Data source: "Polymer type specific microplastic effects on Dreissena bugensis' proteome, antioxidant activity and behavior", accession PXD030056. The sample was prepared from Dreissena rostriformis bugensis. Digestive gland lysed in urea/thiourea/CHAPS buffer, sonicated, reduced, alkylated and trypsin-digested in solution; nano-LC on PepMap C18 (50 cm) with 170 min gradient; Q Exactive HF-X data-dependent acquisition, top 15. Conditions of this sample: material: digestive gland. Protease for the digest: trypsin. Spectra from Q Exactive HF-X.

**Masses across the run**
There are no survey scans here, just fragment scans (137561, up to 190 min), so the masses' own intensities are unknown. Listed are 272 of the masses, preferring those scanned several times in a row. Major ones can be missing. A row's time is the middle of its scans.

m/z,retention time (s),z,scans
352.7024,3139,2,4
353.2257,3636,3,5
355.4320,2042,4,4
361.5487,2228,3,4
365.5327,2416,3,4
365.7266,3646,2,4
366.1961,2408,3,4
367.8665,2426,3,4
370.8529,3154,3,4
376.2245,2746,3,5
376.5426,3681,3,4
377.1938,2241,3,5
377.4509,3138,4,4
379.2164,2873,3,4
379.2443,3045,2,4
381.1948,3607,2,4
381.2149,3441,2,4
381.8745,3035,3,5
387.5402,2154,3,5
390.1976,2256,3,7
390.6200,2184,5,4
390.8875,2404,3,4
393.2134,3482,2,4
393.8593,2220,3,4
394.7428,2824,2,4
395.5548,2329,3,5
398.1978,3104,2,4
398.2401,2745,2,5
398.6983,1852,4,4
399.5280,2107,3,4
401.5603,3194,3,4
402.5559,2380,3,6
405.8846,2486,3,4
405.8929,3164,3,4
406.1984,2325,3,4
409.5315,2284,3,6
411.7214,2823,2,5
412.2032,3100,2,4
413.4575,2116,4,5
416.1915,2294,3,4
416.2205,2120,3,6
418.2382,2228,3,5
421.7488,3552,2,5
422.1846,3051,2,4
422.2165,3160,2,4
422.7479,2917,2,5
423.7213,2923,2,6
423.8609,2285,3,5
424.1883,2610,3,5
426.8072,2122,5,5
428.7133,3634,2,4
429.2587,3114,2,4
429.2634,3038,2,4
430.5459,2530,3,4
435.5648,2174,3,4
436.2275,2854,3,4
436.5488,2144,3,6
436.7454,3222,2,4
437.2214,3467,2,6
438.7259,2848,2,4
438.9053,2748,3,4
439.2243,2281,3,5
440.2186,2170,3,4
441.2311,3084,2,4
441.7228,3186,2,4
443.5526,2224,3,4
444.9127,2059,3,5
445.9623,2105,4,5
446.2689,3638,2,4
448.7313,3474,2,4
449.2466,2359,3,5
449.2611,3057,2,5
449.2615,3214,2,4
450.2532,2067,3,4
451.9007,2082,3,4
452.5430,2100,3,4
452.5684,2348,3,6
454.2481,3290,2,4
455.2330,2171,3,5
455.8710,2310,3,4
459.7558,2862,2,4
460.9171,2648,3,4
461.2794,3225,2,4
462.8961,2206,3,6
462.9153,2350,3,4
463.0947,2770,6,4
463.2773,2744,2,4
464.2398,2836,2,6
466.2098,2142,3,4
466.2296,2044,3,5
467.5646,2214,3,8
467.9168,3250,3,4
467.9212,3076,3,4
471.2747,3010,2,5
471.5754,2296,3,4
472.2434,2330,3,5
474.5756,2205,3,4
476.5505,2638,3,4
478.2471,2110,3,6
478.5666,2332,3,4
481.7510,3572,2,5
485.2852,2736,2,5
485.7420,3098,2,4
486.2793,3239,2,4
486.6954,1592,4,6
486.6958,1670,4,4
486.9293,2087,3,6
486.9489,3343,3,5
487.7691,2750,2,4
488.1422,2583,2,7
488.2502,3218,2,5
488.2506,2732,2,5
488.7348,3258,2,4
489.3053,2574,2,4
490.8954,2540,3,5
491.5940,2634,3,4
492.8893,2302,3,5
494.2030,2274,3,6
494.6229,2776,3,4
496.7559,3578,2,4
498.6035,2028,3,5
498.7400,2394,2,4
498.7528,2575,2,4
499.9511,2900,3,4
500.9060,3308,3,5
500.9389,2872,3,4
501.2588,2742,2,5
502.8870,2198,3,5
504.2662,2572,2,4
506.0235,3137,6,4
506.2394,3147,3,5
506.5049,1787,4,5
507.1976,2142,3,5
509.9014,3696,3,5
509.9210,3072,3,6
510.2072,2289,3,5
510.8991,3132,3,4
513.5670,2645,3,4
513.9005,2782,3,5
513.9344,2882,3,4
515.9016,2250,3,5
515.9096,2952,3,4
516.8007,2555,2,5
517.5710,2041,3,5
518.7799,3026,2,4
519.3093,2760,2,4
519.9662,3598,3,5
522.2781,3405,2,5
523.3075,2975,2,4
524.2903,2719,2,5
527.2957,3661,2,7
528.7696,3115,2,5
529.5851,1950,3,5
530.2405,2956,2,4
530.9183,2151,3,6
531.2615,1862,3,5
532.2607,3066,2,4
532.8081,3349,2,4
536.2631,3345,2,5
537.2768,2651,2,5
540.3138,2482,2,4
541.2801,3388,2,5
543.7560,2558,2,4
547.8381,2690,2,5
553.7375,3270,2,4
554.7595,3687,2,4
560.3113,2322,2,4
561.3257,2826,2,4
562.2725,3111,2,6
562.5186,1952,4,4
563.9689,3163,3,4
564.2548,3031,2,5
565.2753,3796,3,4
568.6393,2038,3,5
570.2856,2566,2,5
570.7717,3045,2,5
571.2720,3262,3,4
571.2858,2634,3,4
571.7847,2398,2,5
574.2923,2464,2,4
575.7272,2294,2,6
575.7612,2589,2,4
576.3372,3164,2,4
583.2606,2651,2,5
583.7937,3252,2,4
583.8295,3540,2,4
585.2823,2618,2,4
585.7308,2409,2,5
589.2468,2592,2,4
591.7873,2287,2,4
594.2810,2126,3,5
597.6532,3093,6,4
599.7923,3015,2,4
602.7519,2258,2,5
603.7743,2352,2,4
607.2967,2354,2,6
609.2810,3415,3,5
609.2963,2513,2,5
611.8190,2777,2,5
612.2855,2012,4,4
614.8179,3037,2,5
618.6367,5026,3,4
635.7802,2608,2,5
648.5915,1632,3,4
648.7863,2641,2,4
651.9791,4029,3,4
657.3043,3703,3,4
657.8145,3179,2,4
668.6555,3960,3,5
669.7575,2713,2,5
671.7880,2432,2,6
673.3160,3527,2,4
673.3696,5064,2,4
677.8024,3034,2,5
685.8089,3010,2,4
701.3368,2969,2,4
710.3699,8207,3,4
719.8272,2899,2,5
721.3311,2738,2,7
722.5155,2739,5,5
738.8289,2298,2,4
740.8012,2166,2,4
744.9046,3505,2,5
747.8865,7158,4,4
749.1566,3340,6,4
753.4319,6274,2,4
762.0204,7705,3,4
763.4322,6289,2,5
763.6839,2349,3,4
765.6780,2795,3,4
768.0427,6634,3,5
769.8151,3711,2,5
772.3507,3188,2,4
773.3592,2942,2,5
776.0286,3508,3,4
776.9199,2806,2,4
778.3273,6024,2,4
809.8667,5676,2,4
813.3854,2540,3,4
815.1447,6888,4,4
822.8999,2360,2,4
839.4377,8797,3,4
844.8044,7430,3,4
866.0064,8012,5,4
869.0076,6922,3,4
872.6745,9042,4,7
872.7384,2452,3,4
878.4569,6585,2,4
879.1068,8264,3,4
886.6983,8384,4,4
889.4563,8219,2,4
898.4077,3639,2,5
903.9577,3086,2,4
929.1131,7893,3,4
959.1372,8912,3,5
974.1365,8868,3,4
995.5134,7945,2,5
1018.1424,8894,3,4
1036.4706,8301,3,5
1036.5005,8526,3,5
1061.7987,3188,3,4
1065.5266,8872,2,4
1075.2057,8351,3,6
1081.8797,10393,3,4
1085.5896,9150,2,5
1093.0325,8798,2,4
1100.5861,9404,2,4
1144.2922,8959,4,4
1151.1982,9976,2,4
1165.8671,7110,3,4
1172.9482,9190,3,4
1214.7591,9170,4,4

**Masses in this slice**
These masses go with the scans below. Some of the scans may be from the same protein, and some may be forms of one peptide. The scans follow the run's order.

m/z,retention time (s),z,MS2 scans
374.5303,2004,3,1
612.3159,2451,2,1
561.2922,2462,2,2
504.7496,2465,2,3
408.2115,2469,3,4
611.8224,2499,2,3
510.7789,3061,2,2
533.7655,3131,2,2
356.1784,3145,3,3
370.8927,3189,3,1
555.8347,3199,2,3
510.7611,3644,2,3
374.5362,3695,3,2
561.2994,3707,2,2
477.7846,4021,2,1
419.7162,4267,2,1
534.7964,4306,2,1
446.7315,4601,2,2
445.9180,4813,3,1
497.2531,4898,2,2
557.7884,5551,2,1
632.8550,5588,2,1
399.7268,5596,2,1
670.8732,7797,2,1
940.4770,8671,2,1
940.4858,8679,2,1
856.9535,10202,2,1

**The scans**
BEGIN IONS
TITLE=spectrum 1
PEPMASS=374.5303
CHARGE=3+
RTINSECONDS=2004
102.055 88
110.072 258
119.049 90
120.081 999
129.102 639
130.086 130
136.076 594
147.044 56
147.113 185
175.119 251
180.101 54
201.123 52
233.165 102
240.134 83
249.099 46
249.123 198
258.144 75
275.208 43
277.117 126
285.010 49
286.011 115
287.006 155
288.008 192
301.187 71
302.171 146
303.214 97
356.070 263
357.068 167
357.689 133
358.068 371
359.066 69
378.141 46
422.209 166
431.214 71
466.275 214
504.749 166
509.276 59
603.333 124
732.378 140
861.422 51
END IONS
Matched peaks: y1+ at 175.119 | y2+ at 303.214 | y3+ at 466.275 | y4+ at 603.333 | y4++ at 302.171 | y5+ at 732.378 | y6+ at 861.422 | y6++ at 431.214 | y7++ at 504.749 | y5-H2O++ at 357.689 | y6-H2O++ at 422.209 | a2+ at 233.165 | internal FE-CO at 249.123 | internal FE at 277.117 | imm E at 102.055 | imm H at 110.072 | imm F at 120.081 | imm Y at 136.076
Peptide matches:
- LFEEHYKR (99%)

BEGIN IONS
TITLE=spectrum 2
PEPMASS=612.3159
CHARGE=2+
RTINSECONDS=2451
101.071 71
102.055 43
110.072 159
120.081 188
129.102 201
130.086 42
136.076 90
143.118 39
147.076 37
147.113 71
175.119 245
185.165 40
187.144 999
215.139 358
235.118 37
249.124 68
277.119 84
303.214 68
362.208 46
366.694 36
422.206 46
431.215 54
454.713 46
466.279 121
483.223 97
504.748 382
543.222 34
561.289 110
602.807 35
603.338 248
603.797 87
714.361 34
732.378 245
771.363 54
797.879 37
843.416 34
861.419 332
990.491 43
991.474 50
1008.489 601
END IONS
Matched peaks: y1+ at 175.119 | y2+ at 303.214 | y3+ at 466.279 | y4+ at 603.338 | y5+ at 732.378 | y5++ at 366.694 | y6+ at 861.419 | y6++ at 431.215 | y7+ at 1008.489 | y7++ at 504.748 | y8++ at 561.289 | b2+ at 215.139 | b3+ at 362.208 | y6-H2O+ at 843.416 | y6-H2O++ at 422.206 | y7-NH3+ at 991.474 | a2+ at 187.144 | precursor-H2O++ at 602.807 | internal FE-CO at 249.124 | internal FE at 277.119 | internal FEEH at 543.222 | imm E at 102.055 | imm H at 110.072 | imm F at 120.081 | imm Y at 136.076
Peptide matches:
- TLFEEHYKR via the M+1 peak (99%)

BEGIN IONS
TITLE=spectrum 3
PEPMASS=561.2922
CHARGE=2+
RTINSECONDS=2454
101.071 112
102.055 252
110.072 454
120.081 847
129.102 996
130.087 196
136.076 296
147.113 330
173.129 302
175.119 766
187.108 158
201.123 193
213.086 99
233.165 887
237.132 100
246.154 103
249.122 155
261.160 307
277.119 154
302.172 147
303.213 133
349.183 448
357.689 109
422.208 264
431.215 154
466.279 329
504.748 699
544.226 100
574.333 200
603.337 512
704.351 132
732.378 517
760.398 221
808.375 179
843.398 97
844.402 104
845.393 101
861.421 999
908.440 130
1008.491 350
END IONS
Same neutral mass as scan 1, in a different charge state, but 8 min later. Recurring here: that scan's y2+, y3+, y4+, y4++, y5+, y6+, y6++ and y7++.
Matched peaks: y1+ at 175.119 | y2+ at 303.213 | y3+ at 466.279 | y4+ at 603.337 | y4++ at 302.172 | y5+ at 732.378 | y6+ at 861.421 | y6++ at 431.215 | y7+ at 1008.491 | y7++ at 504.748 | b2+ at 261.160 | y5-H2O++ at 357.689 | y6-NH3+ at 844.402 | y6-H2O++ at 422.208 | a2+ at 233.165 | internal FE-CO at 249.122 | internal FE at 277.119 | imm E at 102.055 | imm H at 110.072 | imm F at 120.081 | imm Y at 136.076
Peptide matches:
- LFEEHYKR (99%)

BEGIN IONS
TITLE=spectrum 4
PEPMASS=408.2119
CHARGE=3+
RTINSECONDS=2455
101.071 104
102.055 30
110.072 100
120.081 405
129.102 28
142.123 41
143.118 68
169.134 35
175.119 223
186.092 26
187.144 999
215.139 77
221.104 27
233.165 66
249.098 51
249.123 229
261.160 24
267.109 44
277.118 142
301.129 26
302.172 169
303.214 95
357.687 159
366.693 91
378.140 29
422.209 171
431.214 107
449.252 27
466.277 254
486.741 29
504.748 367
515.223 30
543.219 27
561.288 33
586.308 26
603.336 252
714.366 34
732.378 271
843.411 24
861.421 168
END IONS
Relative to scan 3, the neutral mass is about 101.04 Da heavier. The peaks in common include that scan's y2+, y3+, y4+, y4++, y5+, y6+, y6++ and y7++.
Matched peaks: y1+ at 175.119 | y2+ at 303.214 | y3+ at 466.277 | y4+ at 603.336 | y4++ at 302.172 | y5+ at 732.378 | y5++ at 366.693 | y6+ at 861.421 | y6++ at 431.214 | y7++ at 504.748 | y8++ at 561.288 | b2+ at 215.139 | y3-NH3+ at 449.252 | y4-NH3+ at 586.308 | y5-H2O+ at 714.366 | y5-H2O++ at 357.687 | y6-H2O+ at 843.411 | y6-H2O++ at 422.209 | a2+ at 187.144 | internal LF-CO at 233.165 | internal EH-H2O at 249.098 | internal FE-CO at 249.123 | internal LF at 261.160 | internal EH at 267.109 | internal FE at 277.118 | internal HY at 301.129 | internal FEEH at 543.219 | imm E at 102.055 | imm H at 110.072 | imm F at 120.081
Peptide matches:
- TLFEEHYKR (99%)

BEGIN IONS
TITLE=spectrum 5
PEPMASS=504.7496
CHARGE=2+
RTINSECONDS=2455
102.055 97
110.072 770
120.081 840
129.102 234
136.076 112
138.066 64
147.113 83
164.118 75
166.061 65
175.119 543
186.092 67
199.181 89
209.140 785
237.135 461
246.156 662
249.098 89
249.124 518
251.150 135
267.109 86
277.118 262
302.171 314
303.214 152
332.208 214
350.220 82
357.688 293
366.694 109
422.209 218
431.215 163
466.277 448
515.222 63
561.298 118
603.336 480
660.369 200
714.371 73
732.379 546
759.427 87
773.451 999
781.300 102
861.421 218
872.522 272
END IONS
Relative to scan 1, this peptide measures about 113.08 Da lighter. Recurring here: scan 1's y1+, y2+, y3+, y4+, y4++, y5+, y6+ and y6++.
Matched peaks: y1+ at 175.119 | y2+ at 303.214 | y3+ at 466.277 | y4+ at 603.336 | y4++ at 302.171 | y5+ at 732.379 | y5++ at 366.694 | y6+ at 861.421 | y6++ at 431.215 | b2+ at 277.118 | y5-H2O+ at 714.371 | y5-H2O++ at 357.688 | y6-H2O++ at 422.209 | a2+ at 249.124 | internal EH-H2O at 249.098 | internal EH at 267.109 | imm E at 102.055 | imm H at 110.072 | imm F at 120.081 | imm Y at 136.076
Peptide matches:
- FEEHYKR (99%)

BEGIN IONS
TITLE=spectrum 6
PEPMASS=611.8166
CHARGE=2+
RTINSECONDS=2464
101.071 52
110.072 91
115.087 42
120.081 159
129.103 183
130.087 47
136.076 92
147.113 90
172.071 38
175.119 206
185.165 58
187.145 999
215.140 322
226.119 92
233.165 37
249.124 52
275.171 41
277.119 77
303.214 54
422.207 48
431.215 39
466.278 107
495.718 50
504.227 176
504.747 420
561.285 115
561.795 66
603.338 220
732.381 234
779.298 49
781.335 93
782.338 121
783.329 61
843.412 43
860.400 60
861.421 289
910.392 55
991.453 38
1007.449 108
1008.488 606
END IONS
Same neutral mass as scan 4, in a different charge state and at about the same time. The peaks in common include scan 4's y1+, y2+, y3+, y4+, y5+, y6+, y6++ and y7++.
Matched peaks: y1+ at 175.119 | y2+ at 303.214 | y3+ at 466.278 | y4+ at 603.338 | y5+ at 732.381 | y6+ at 861.421 | y6++ at 431.215 | y7+ at 1008.488 | y7++ at 504.747 | b2+ at 215.140 | y6-H2O+ at 843.412 | y6-H2O++ at 422.207 | a2+ at 187.145 | internal FE-CO at 249.124 | internal FE at 277.119 | imm H at 110.072 | imm F at 120.081 | imm Y at 136.076
Peptide matches:
- TLFEEHYKR (99%)

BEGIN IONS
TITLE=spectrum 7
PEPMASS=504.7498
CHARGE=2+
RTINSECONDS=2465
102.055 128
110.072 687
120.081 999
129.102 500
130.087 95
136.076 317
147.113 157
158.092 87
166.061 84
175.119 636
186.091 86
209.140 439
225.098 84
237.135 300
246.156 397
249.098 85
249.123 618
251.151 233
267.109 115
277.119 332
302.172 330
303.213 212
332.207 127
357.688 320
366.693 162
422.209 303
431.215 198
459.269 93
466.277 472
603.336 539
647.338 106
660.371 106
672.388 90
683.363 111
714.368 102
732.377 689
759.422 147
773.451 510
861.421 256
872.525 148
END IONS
Same precursor as scan 5 and at about the same time. Recurring here: that scan's y2+, y3+, y4+, y4++, y5+, y5++, y6+ and y6++.
Matched peaks: y1+ at 175.119 | y2+ at 303.213 | y3+ at 466.277 | y4+ at 603.336 | y4++ at 302.172 | y5+ at 732.377 | y5++ at 366.693 | y6+ at 861.421 | y6++ at 431.215 | b2+ at 277.119 | y1-NH3+ at 158.092 | y5-H2O+ at 714.368 | y5-H2O++ at 357.688 | y6-H2O++ at 422.209 | a2+ at 249.123 | internal EH-H2O at 249.098 | internal EH at 267.109 | imm E at 102.055 | imm H at 110.072 | imm F at 120.081 | imm Y at 136.076
Peptide matches:
- FEEHYKR (99%)

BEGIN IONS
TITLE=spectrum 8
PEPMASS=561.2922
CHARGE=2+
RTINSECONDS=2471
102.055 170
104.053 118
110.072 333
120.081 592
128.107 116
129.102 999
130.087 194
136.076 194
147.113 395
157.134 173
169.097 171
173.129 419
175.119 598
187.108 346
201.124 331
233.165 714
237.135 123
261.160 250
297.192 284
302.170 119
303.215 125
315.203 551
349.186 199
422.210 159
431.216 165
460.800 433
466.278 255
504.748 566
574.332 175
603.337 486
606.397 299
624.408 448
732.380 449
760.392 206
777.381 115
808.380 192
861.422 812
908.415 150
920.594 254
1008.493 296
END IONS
Same precursor as scan 3 and at about the same time. Shared peaks include scan 3's y3+, y4+, y4++, y5+, y6+, y6++, y7+ and y7++.
Matched peaks: y1+ at 175.119 | y2+ at 303.215 | y3+ at 466.278 | y4+ at 603.337 | y4++ at 302.170 | y5+ at 732.380 | y6+ at 861.422 | y6++ at 431.216 | y7+ at 1008.493 | y7++ at 504.748 | b2+ at 261.160 | y6-H2O++ at 422.210 | a2+ at 233.165 | imm E at 102.055 | imm H at 110.072 | imm F at 120.081 | imm Y at 136.076
Peptide matches:
- LFEEHYKR (99%)

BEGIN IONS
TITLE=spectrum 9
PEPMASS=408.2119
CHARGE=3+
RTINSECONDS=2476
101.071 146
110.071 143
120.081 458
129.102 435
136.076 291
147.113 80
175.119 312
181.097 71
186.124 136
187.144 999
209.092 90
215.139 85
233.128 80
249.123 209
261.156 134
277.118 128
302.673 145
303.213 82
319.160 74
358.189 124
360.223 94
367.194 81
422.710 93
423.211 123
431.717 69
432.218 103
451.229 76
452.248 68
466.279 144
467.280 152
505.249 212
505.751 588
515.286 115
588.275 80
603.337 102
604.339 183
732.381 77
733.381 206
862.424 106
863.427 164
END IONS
The same precursor as scan 4 and at about the same time. Recurring here: scan 4's b2+, y1+, y2+, y3+, y4+ and y5+.
Matched peaks: y1+ at 175.119 | y2+ at 303.213 | y3+ at 466.279 | y4+ at 603.337 | y5+ at 732.381 | b2+ at 215.139 | a2+ at 187.144 | imm H at 110.071 | imm F at 120.081 | imm Y at 136.076
Peptide matches:
- TLFEEHYKR (99%)

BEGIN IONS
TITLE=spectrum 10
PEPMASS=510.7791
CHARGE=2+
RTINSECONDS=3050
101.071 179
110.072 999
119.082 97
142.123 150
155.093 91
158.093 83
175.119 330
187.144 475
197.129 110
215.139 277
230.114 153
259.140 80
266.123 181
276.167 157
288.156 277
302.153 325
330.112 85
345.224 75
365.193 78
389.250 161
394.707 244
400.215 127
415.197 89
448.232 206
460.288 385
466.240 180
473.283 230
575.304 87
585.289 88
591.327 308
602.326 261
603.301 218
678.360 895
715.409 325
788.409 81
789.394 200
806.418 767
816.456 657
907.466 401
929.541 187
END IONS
Matched peaks: y1+ at 175.119 | y2+ at 276.167 | y3+ at 389.250 | y4+ at 460.288 | y5+ at 591.327 | y6+ at 678.360 | y7+ at 806.418 | y8+ at 907.466 | b2+ at 215.139 | y1-NH3+ at 158.093 | y2-NH3+ at 259.140 | y7-H2O+ at 788.409 | y7-NH3+ at 789.394 | y7-H2O++ at 394.707 | b2-H2O+ at 197.129 | a2+ at 187.144 | internal TQ at 230.114 | imm Q at 101.071
Peptide matches:
- ITQSMAITR (99%)

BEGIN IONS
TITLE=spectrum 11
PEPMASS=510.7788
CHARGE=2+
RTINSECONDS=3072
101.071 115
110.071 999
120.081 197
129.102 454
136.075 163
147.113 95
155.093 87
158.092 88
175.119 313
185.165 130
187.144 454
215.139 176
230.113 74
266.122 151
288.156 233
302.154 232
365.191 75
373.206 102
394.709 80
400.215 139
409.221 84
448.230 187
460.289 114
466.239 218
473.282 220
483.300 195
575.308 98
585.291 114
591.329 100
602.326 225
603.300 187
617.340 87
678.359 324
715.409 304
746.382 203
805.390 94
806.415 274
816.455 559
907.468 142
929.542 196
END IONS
The same precursor as scan 10 and at about the same time. The peaks in common include scan 10's b2+, y1+, y4+, y5+, y6+, y7+ and y8+.
Matched peaks: y1+ at 175.119 | y4+ at 460.289 | y5+ at 591.329 | y6+ at 678.359 | y7+ at 806.415 | y8+ at 907.468 | b2+ at 215.139 | y1-NH3+ at 158.092 | y7-H2O++ at 394.709 | a2+ at 187.144 | imm Q at 101.071
Peptide matches:
- ITQSMAITR (99%)

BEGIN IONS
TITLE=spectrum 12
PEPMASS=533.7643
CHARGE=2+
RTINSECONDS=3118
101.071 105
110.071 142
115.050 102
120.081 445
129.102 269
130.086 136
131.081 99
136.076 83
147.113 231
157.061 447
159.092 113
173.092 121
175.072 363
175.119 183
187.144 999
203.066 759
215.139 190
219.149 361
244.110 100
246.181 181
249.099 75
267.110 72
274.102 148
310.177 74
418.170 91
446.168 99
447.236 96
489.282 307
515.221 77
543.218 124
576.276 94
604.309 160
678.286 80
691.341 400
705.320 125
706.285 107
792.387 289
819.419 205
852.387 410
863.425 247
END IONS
Against scan 4, the neutral mass is about 156.10 Da lighter. The peaks in common include that scan's b2+. Shifted by that mass: that scan's y2+ to 147.113 (y1+ here), y3+ to 310.177 (y2+ here), y4+ to 447.236 (y3+ here), y5+ to 576.276 (y4+ here), y6+ to 705.320 (y5+ here).
Matched peaks: y1+ at 147.113 | y2+ at 310.177 | y3+ at 447.236 | y4+ at 576.276 | y5+ at 705.320 | y6+ at 852.387 | b2+ at 215.139 | y1-H2O+ at 129.102 | y1-NH3+ at 130.086 | a2+ at 187.144 | internal FEEH at 543.218 | imm H at 110.071 | imm F at 120.081 | imm Y at 136.076
Peptide matches:
- TLFEEHYK (99%)

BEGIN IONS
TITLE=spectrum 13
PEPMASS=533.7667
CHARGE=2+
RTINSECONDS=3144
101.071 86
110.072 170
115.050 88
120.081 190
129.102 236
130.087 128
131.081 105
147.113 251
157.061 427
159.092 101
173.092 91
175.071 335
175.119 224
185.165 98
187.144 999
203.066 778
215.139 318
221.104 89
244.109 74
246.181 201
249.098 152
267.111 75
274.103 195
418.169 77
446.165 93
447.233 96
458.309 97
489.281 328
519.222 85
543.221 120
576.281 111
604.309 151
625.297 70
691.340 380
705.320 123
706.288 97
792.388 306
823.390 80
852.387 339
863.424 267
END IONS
Same precursor as scan 12 and at about the same time. Recurring here: that scan's b2+, y1+, y3+, y4+, y5+ and y6+.
Matched peaks: y1+ at 147.113 | y3+ at 447.233 | y4+ at 576.281 | y5+ at 705.320 | y6+ at 852.387 | b2+ at 215.139 | y1-H2O+ at 129.102 | y1-NH3+ at 130.087 | a2+ at 187.144 | internal FEEH at 543.221 | imm H at 110.072 | imm F at 120.081
Peptide matches:
- TLFEEHYK (90%)

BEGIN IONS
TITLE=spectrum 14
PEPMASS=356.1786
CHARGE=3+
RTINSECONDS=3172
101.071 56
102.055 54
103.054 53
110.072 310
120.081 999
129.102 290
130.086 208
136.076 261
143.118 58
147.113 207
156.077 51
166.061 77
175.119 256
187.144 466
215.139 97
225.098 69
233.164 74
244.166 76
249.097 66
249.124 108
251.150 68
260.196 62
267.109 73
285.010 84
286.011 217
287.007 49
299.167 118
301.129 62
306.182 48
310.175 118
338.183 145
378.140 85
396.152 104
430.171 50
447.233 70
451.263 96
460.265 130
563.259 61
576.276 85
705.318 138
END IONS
Same neutral mass as scan 12, in a different charge state. The peaks in common include scan 12's b2+, y1+, y2+, y3+, y4+ and y5+.
Matched peaks: y1+ at 147.113 | y2+ at 310.175 | y3+ at 447.233 | y4+ at 576.276 | y5+ at 705.318 | b2+ at 215.139 | y1-H2O+ at 129.102 | y1-NH3+ at 130.086 | a2+ at 187.144 | internal EH-H2O at 249.097 | internal EH at 267.109 | internal HY at 301.129 | internal EEH-H2O at 378.140 | internal EEH at 396.152 | internal EHY at 430.171 | imm E at 102.055 | imm H at 110.072 | imm F at 120.081 | imm Y at 136.076
Peptide matches:
- TLFEEHYK (99%)

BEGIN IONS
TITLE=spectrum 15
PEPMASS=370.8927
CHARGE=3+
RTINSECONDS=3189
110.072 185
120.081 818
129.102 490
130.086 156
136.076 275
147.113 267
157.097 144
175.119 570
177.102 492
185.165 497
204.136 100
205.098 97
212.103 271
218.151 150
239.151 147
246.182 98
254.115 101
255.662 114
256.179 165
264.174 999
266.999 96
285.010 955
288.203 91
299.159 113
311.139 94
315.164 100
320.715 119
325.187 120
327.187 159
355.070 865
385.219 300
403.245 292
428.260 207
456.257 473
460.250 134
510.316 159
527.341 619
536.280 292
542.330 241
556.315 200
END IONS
Matched peaks: nothing assigned
Peptide matches: unknown

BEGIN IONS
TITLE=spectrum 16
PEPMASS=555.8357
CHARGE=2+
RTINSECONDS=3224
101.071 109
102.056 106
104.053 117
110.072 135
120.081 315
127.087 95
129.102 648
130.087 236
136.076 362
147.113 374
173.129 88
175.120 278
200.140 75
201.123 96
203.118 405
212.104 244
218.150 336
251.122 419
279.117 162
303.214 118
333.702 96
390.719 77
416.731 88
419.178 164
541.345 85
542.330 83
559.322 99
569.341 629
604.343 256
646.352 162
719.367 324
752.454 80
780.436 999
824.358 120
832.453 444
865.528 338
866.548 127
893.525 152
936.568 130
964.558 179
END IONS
Matched peaks: nothing assigned
Peptide matches: none found

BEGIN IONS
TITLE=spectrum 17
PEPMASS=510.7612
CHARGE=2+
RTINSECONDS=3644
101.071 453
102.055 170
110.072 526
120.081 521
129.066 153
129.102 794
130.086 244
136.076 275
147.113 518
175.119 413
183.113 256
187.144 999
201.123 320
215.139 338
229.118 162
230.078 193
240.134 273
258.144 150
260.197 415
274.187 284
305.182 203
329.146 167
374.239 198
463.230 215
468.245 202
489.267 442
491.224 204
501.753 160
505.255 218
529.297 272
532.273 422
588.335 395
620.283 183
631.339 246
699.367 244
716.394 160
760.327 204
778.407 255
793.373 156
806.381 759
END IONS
Matched peaks: y1+ at 175.119 | y6+ at 793.373 | b2+ at 129.066 | a2+ at 101.071 | precursor-H2O++ at 501.753 | imm F at 120.081
Peptide matches:
- AGVDFQDIR (35%)
- KALEDSNSR via the M+1 peak (15%)
- something else (50%)

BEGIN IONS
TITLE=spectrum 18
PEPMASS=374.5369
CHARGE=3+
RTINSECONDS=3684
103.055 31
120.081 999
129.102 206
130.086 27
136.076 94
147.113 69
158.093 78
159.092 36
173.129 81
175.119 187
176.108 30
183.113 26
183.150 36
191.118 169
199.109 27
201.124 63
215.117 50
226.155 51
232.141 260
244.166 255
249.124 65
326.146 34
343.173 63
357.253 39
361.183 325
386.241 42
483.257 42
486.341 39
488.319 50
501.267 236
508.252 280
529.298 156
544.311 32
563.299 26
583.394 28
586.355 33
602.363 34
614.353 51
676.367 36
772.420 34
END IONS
Matched peaks: y1+ at 175.119 | y2+ at 232.141 | y3+ at 361.183 | y4+ at 508.252 | b4+ at 386.241 | b5+ at 501.267 | b6+ at 614.353 | y1-NH3+ at 158.093 | y2-NH3+ at 215.117 | y3-H2O+ at 343.173 | b5-H2O+ at 483.257 | a6+ at 586.355 | imm F at 120.081
Peptide matches:
- KTGVDLFEGR (99%)

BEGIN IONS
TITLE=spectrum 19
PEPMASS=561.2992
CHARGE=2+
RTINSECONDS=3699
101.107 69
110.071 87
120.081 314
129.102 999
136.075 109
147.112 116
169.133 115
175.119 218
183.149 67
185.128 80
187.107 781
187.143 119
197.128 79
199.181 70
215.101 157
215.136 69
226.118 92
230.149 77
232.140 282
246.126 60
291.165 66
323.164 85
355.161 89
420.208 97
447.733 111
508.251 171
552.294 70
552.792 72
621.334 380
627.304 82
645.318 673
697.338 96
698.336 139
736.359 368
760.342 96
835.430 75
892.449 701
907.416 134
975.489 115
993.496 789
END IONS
The same neutral mass as scan 18, in a different charge state and at about the same time. Recurring here: that scan's y1+, y2+ and y4+.
Matched peaks: y1+ at 175.119 | y2+ at 232.140 | y4+ at 508.251 | y5+ at 621.334 | y6+ at 736.359 | y7+ at 835.430 | y8+ at 892.449 | y9+ at 993.496 | b2+ at 230.149 | y9-H2O+ at 975.489 | a1+ at 101.107 | precursor-H2O++ at 552.294 | precursor-NH3++ at 552.792 | internal VD-CO at 187.107 | internal VD at 215.101 | imm F at 120.081
Peptide matches:
- KTGVDLFEGR (99%)

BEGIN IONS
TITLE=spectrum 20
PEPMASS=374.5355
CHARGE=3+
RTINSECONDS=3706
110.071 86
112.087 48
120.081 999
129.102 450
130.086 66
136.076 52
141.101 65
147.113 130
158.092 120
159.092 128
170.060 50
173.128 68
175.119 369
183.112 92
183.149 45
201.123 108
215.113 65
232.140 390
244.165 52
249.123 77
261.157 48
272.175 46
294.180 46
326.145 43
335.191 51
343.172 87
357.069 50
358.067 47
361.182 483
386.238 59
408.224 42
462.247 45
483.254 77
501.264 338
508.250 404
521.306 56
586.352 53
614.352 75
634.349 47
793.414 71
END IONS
Same neutral mass as scan 19, at another charge and at about the same time. The peaks in common include scan 19's y1+, y2+ and y4+.
Matched peaks: y1+ at 175.119 | y2+ at 232.140 | y3+ at 361.182 | y4+ at 508.250 | b4+ at 386.238 | b5+ at 501.264 | b6+ at 614.352 | y1-NH3+ at 158.092 | y2-NH3+ at 215.113 | y3-H2O+ at 343.172 | b5-H2O+ at 483.254 | a6+ at 586.352 | internal LF at 261.157 | imm R-NH3 at 112.087 | imm F at 120.081
Peptide matches:
- KTGVDLFEGR (99%)

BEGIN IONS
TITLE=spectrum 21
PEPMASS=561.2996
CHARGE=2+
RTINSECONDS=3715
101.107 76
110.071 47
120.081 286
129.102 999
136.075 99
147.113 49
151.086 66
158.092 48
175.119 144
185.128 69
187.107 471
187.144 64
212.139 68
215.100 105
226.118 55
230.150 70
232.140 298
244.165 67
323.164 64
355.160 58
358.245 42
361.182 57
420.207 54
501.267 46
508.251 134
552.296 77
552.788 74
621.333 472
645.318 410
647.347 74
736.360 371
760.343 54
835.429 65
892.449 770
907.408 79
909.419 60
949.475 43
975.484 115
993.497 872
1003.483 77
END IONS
The same neutral mass as scan 20, in a different charge state and at about the same time. Shared peaks include scan 20's b5+, y1+, y2+, y3+ and y4+.
Matched peaks: y1+ at 175.119 | y2+ at 232.140 | y3+ at 361.182 | y4+ at 508.251 | y5+ at 621.333 | y6+ at 736.360 | y7+ at 835.429 | y8+ at 892.449 | y9+ at 993.497 | b2+ at 230.150 | b5+ at 501.267 | y1-NH3+ at 158.092 | y9-H2O+ at 975.484 | b2-H2O+ at 212.139 | a1+ at 101.107 | precursor-H2O++ at 552.296 | precursor-NH3++ at 552.788 | internal VD-CO at 187.107 | internal VD at 215.100 | imm F at 120.081
Peptide matches:
- KTGVDLFEGR (99%)

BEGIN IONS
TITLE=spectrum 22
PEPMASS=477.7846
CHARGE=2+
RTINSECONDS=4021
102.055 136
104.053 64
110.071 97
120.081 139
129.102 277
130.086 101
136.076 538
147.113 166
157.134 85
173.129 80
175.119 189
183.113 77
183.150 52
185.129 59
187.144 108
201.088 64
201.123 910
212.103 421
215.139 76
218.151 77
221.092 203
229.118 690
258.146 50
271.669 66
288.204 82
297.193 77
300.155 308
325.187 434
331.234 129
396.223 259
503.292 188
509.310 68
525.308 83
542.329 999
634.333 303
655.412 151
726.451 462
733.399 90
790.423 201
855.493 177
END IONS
Matched peaks: nothing assigned
Peptide matches: no peptide assigned

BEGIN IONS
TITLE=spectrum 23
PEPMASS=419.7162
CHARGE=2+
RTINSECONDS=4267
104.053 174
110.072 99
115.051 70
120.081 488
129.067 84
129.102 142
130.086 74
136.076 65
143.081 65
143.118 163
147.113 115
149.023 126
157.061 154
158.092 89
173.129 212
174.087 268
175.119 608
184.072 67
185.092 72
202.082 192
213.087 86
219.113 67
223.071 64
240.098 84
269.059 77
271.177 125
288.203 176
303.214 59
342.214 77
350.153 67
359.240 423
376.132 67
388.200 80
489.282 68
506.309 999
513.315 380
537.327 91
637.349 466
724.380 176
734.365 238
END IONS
Matched peaks: y1+ at 175.119 | y2+ at 288.203 | y3+ at 359.240 | y4+ at 506.309 | y5+ at 637.349 | y6+ at 724.380 | b2+ at 202.082 | y1-NH3+ at 158.092 | y2-NH3+ at 271.177 | y3-NH3+ at 342.214 | y4-NH3+ at 489.282 | b2-H2O+ at 184.072 | a2+ at 174.087 | internal FA at 219.113 | internal MFA at 350.153 | imm M at 104.053 | imm F at 120.081
Peptide matches:
- NSMFAIR (99%)

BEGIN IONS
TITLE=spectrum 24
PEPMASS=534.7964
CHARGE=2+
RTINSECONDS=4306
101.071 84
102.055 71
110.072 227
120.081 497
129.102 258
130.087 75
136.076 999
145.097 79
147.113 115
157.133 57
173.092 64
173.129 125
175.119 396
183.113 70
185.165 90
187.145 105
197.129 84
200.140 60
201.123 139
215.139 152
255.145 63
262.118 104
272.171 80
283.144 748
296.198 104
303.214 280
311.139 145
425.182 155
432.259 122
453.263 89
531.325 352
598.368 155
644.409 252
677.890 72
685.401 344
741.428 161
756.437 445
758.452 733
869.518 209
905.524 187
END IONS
Matched peaks: y1+ at 175.119 | y2+ at 303.214 | y3+ at 432.259 | y4+ at 531.325 | y5+ at 644.409 | y6+ at 758.452 | y7+ at 905.524 | y7++ at 453.263 | b2+ at 311.139 | b3+ at 425.182 | y6-NH3+ at 741.428 | a2+ at 283.144 | internal FN at 262.118 | imm E at 102.055 | imm F at 120.081 | imm Y at 136.076
Peptide matches:
- YFNLVEKR (99%)

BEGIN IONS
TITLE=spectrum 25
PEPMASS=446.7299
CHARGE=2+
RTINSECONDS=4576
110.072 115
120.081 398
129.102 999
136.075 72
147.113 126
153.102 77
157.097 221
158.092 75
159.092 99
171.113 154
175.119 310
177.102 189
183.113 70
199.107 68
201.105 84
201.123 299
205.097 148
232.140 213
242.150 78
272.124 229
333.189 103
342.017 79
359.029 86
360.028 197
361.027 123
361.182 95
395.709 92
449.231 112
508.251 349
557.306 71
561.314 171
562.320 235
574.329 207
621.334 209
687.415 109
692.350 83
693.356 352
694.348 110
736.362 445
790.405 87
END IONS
Compared with scan 19, this peptide measures about 229.14 Da lighter. Recurring here: scan 19's y1+, y2+, y4+, y5+ and y6+.
Matched peaks: y1+ at 175.119 | y2+ at 232.140 | y3+ at 361.182 | y4+ at 508.251 | y5+ at 621.334 | y6+ at 736.362 | b2+ at 157.097 | b3+ at 272.124 | y1-NH3+ at 158.092 | a2+ at 129.102 | imm F at 120.081
Peptide matches:
- GVDLFEGR (99%)

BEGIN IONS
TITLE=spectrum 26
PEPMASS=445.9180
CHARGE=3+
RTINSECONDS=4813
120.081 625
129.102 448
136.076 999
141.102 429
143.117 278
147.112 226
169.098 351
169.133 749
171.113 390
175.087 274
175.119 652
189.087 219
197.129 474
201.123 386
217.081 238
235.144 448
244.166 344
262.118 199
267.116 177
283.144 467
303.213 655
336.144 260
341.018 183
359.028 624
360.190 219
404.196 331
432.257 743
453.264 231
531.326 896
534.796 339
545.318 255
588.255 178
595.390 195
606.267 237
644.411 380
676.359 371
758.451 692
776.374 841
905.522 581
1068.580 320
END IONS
Compared with scan 24, this peptide measures about 267.15 Da heavier. Shared peaks include scan 24's y1+, y2+, y3+, y4+, y5+, y6+, y7+ and y7++.
Matched peaks: y1+ at 175.119 | y2+ at 303.213 | y3+ at 432.257 | y4+ at 531.326 | y5+ at 644.411 | y6+ at 758.451 | y7+ at 905.522 | y7++ at 453.264 | y8+ at 1068.580 | y8++ at 534.796 | b2+ at 169.098 | a2+ at 141.102 | internal PV-CO at 169.133 | internal PV at 197.129 | internal FN at 262.118 | internal PVY at 360.190 | imm F at 120.081 | imm Y at 136.076
Peptide matches:
- APVYFNLVEKR (99%)

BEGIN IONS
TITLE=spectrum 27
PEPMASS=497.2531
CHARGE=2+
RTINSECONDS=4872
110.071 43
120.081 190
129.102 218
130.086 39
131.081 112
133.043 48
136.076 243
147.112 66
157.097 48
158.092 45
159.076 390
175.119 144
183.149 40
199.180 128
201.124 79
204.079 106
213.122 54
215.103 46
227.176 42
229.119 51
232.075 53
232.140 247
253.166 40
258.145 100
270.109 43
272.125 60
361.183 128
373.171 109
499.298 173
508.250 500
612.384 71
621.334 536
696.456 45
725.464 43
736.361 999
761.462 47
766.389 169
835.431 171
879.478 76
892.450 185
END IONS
Against scan 25, the neutral mass is about 101.05 Da heavier. Shared peaks include scan 25's y1+, y2+, y3+, y4+, y5+ and y6+. Shifted by that mass: scan 25's b2+ to 258.145 (b3+ here), b3+ to 373.171 (b4+ here).
Matched peaks: y1+ at 175.119 | y2+ at 232.140 | y3+ at 361.183 | y4+ at 508.250 | y5+ at 621.334 | y6+ at 736.361 | y7+ at 835.431 | y8+ at 892.450 | b2+ at 159.076 | b3+ at 258.145 | b4+ at 373.171 | y1-NH3+ at 158.092 | a2+ at 131.081 | internal GV-CO at 129.102 | internal GV at 157.097 | internal DL-CO at 201.124 | internal VD at 215.103 | internal DL at 229.119 | internal GVD at 272.125 | imm F at 120.081
Peptide matches:
- TGVDLFEGR (99%)

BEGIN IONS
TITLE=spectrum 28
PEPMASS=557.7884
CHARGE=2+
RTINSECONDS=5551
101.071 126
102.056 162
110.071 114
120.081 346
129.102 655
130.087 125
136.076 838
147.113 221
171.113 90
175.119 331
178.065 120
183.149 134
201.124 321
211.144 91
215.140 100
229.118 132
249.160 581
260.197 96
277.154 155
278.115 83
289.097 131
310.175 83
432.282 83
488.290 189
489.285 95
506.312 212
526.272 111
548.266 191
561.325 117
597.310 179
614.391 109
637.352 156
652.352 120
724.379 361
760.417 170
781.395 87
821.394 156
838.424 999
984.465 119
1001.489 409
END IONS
Compared with scan 23, this peptide measures about 276.14 Da heavier. Recurring here: that scan's y1+, y4+, y5+ and y6+.
Matched peaks: y1+ at 175.119 | y4+ at 506.312 | y5+ at 637.352 | y6+ at 724.379 | y7+ at 838.424 | y8+ at 1001.489 | b2+ at 277.154 | y4-NH3+ at 489.285 | y7-NH3+ at 821.394 | y8-NH3+ at 984.465 | a2+ at 249.160 | internal YN at 278.115 | imm F at 120.081 | imm Y at 136.076
Peptide matches:
- IYNSMFAIR (99%)

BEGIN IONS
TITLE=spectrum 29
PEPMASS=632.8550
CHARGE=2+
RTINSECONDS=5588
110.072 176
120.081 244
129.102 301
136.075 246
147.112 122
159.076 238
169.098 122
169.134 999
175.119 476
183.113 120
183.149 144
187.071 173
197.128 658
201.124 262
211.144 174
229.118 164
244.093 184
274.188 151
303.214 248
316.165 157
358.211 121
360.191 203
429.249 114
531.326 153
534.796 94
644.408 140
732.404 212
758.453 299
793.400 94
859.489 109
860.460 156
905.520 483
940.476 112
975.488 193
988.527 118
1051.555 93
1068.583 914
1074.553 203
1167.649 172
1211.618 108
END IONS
Against scan 26, this peptide measures about 71.04 Da lighter. Recurring here: scan 26's y1+, y2+, y4+, y5+, y6+, y7+, y8+ and y8++.
Matched peaks: y1+ at 175.119 | y2+ at 303.214 | y4+ at 531.326 | y5+ at 644.408 | y6+ at 758.453 | y7+ at 905.520 | y8+ at 1068.583 | y8++ at 534.796 | y9+ at 1167.649 | b2+ at 197.128 | b3+ at 360.191 | y8-NH3+ at 1051.555 | a2+ at 169.134 | internal VE-CO at 201.124 | internal VE at 229.118 | imm F at 120.081 | imm Y at 136.075
Peptide matches:
- PVYFNLVEKR (99%)

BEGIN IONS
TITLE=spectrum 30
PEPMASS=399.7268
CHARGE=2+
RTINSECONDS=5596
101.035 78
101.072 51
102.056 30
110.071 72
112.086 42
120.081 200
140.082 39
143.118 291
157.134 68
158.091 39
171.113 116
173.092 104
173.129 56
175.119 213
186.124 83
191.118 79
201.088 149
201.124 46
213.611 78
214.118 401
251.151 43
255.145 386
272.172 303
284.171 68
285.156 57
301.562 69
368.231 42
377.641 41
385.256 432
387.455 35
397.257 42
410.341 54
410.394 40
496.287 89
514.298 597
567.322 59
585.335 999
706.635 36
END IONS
Matched peaks: y1+ at 175.119 | y2+ at 272.172 | y3+ at 385.256 | y4+ at 514.298 | y5+ at 585.335 | b1+ at 101.035 | b2+ at 214.118 | b3+ at 285.156 | y1-NH3+ at 158.091 | y2-NH3+ at 255.145 | y3-NH3+ at 368.231 | y4-H2O+ at 496.287 | y5-H2O+ at 567.322 | a2+ at 186.124 | internal AE-CO at 173.092 | internal AE at 201.088 | imm E at 102.056 | imm R-NH3 at 112.086
Peptide matches:
- [Carbamyl]-GLAELPR (85%)
- something else (15%)

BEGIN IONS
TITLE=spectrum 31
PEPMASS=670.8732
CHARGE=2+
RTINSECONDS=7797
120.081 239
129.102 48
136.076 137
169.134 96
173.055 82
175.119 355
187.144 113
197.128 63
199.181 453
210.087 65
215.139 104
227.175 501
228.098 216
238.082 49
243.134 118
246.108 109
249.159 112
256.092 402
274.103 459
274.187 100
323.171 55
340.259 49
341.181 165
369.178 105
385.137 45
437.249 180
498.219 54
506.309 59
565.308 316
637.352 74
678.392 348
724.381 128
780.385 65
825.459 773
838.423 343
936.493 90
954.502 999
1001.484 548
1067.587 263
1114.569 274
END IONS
Compared with scan 28, the neutral mass is about 226.17 Da heavier. The peaks in common include that scan's y1+, y4+, y5+, y6+, y7+ and y8+.
Matched peaks: y1+ at 175.119 | y4+ at 506.309 | y5+ at 637.352 | y6+ at 724.381 | y7+ at 838.423 | y8+ at 1001.484 | y9+ at 1114.569 | b2+ at 227.175 | b3+ at 340.259 | a2+ at 199.181 | imm F at 120.081 | imm Y at 136.076
Peptide matches:
- LLIYNSMFAIR (99%)

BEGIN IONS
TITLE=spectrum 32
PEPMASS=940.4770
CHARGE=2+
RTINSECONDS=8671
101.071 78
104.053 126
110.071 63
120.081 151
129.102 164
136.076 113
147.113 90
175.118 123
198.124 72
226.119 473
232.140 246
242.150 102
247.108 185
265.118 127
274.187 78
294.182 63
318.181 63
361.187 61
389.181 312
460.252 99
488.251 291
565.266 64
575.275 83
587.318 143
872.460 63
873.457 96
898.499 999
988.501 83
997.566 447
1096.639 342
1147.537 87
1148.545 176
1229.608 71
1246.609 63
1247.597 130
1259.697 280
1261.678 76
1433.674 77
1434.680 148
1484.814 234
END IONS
Matched peaks: nothing assigned
Peptide matches: no reliable match

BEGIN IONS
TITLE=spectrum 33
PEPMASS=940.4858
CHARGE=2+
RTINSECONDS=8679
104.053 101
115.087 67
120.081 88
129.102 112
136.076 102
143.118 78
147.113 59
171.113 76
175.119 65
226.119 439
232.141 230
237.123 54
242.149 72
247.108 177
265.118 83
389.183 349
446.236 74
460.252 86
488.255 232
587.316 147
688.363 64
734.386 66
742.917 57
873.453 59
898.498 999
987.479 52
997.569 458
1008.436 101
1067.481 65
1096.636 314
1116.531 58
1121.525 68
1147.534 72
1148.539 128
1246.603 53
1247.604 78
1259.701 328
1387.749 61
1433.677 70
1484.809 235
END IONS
Matched peaks: y1+ at 175.119 | y2+ at 232.141 | y4+ at 460.252 | y8+ at 898.498 | y9+ at 997.569 | y10+ at 1096.636 | y11+ at 1259.701 | y12+ at 1387.749 | y13+ at 1484.809 | b2+ at 265.118 | b2-H2O+ at 247.108 | a2+ at 237.123 | internal PQ at 226.119 | internal PQY at 389.183 | internal PQYVV at 587.316 | imm M at 104.053 | imm Y at 136.076
Peptide matches:
- YTMPQYVVPVLEVD[Methyl]GR (40%)
- YTMPQYVVPVLE[Methyl]VDGR (25%)
- something else (35%)

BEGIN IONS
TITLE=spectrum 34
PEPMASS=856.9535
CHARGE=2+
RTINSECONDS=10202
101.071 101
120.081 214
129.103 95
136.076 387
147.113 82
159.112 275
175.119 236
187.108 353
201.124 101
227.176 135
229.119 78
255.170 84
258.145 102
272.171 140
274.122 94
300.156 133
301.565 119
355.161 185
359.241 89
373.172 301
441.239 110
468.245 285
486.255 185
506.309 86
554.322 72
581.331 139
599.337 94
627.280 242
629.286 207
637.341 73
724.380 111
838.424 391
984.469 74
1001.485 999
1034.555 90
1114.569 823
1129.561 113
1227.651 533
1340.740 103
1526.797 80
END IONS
Against scan 31, this peptide measures about 372.16 Da heavier. The peaks in common include scan 31's y1+, y4+, y5+, y6+, y7+, y8+ and y9+. Shifted by that mass: scan 31's b2+ to 599.337 (b6+ here).
Matched peaks: y1+ at 175.119 | y3+ at 359.241 | y4+ at 506.309 | y5+ at 637.341 | y6+ at 724.380 | y7+ at 838.424 | y8+ at 1001.485 | y9+ at 1114.569 | y10+ at 1227.651 | y11+ at 1340.740 | y13+ at 1526.797 | b2+ at 187.108 | b3+ at 258.145 | b4+ at 373.172 | b5+ at 486.255 | b6+ at 599.337 | y8-NH3+ at 984.469 | b4-H2O+ at 355.161 | b5-H2O+ at 468.245 | b6-H2O+ at 581.331 | a2+ at 159.112 | internal DL-CO at 201.124 | internal LL at 227.176 | internal DL at 229.119 | internal ADL at 300.156 | imm F at 120.081 | imm Y at 136.076
Peptide matches:
- SVADLLIYNSMFAIR (99%)

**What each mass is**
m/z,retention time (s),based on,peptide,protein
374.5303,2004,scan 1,LFEEHYKR,Glutathione S-transferase (A0A9D4RVK1)
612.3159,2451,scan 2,TLFEEHYKR via the M+1 peak,Glutathione S-transferase (A0A9D4RVK1)
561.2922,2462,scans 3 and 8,LFEEHYKR,Glutathione S-transferase (A0A9D4RVK1)
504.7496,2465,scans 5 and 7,FEEHYKR,Glutathione S-transferase (A0A9D4RVK1)
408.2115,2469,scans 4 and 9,TLFEEHYKR,Glutathione S-transferase (A0A9D4RVK1)
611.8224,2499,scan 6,TLFEEHYKR,Glutathione S-transferase (A0A9D4RVK1)
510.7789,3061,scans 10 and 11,ITQSMAITR,Glutathione S-transferase (A0A9D4RVK1)
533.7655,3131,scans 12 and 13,TLFEEHYK,Glutathione S-transferase (A0A9D4RVK1)
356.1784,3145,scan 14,TLFEEHYK,Glutathione S-transferase (A0A9D4RVK1)
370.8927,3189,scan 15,unassigned,-
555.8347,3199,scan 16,unassigned,-
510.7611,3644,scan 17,AGVDFQDIR (only a guess),"Glutathione S-transferase (A0A9D4RVK1), if the peptide is right"
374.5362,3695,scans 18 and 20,KTGVDLFEGR,Glutathione S-transferase (A0A9D4RVK1)
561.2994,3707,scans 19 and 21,KTGVDLFEGR,Glutathione S-transferase (A0A9D4RVK1)
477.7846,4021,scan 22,unassigned,-
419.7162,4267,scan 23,NSMFAIR,Glutathione S-transferase (A0A9D4RVK1)
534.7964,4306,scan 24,YFNLVEKR,Glutathione S-transferase (A0A9D4RVK1)
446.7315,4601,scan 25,GVDLFEGR,Glutathione S-transferase (A0A9D4RVK1)
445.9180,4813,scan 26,APVYFNLVEKR,Glutathione S-transferase (A0A9D4RVK1)
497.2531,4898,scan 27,TGVDLFEGR,Glutathione S-transferase (A0A9D4RVK1)
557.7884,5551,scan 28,IYNSMFAIR,Glutathione S-transferase (A0A9D4RVK1)
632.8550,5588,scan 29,PVYFNLVEKR,Glutathione S-transferase (A0A9D4RVK1)
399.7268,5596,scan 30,[Carbamyl]-GLAELPR,Glutathione S-transferase (A0A9D4RVK1)
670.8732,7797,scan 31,LLIYNSMFAIR,Glutathione S-transferase (A0A9D4RVK1)
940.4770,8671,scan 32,unassigned,-
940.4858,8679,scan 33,YTMPQYVVPVLEVD[Methyl]GR (only a guess),"a variant or close relative of Glutathione S-transferase (A0A9D4RVK1), if the peptide is right"
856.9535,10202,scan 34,SVADLLIYNSMFAIR,Glutathione S-transferase (A0A9D4RVK1)

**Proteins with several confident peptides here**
- Scans 1, 2, 3, 4, 5, 6, 7, 8, 9, 10, 11, 12, 13, 14, 18, 19, 20, 21, 23, 24, 25, 26, 27, 28, 29, 30, 31 and 34: 16 peptides of Glutathione S-transferase (DPMN_004069, A0A9D4RVK1, Dreissena polymorpha). These scans cover residues 13-19, 61-69, 127-137, 154-168 and 173-191 of its 210 residues. Scans 17 and 33 may belong here too.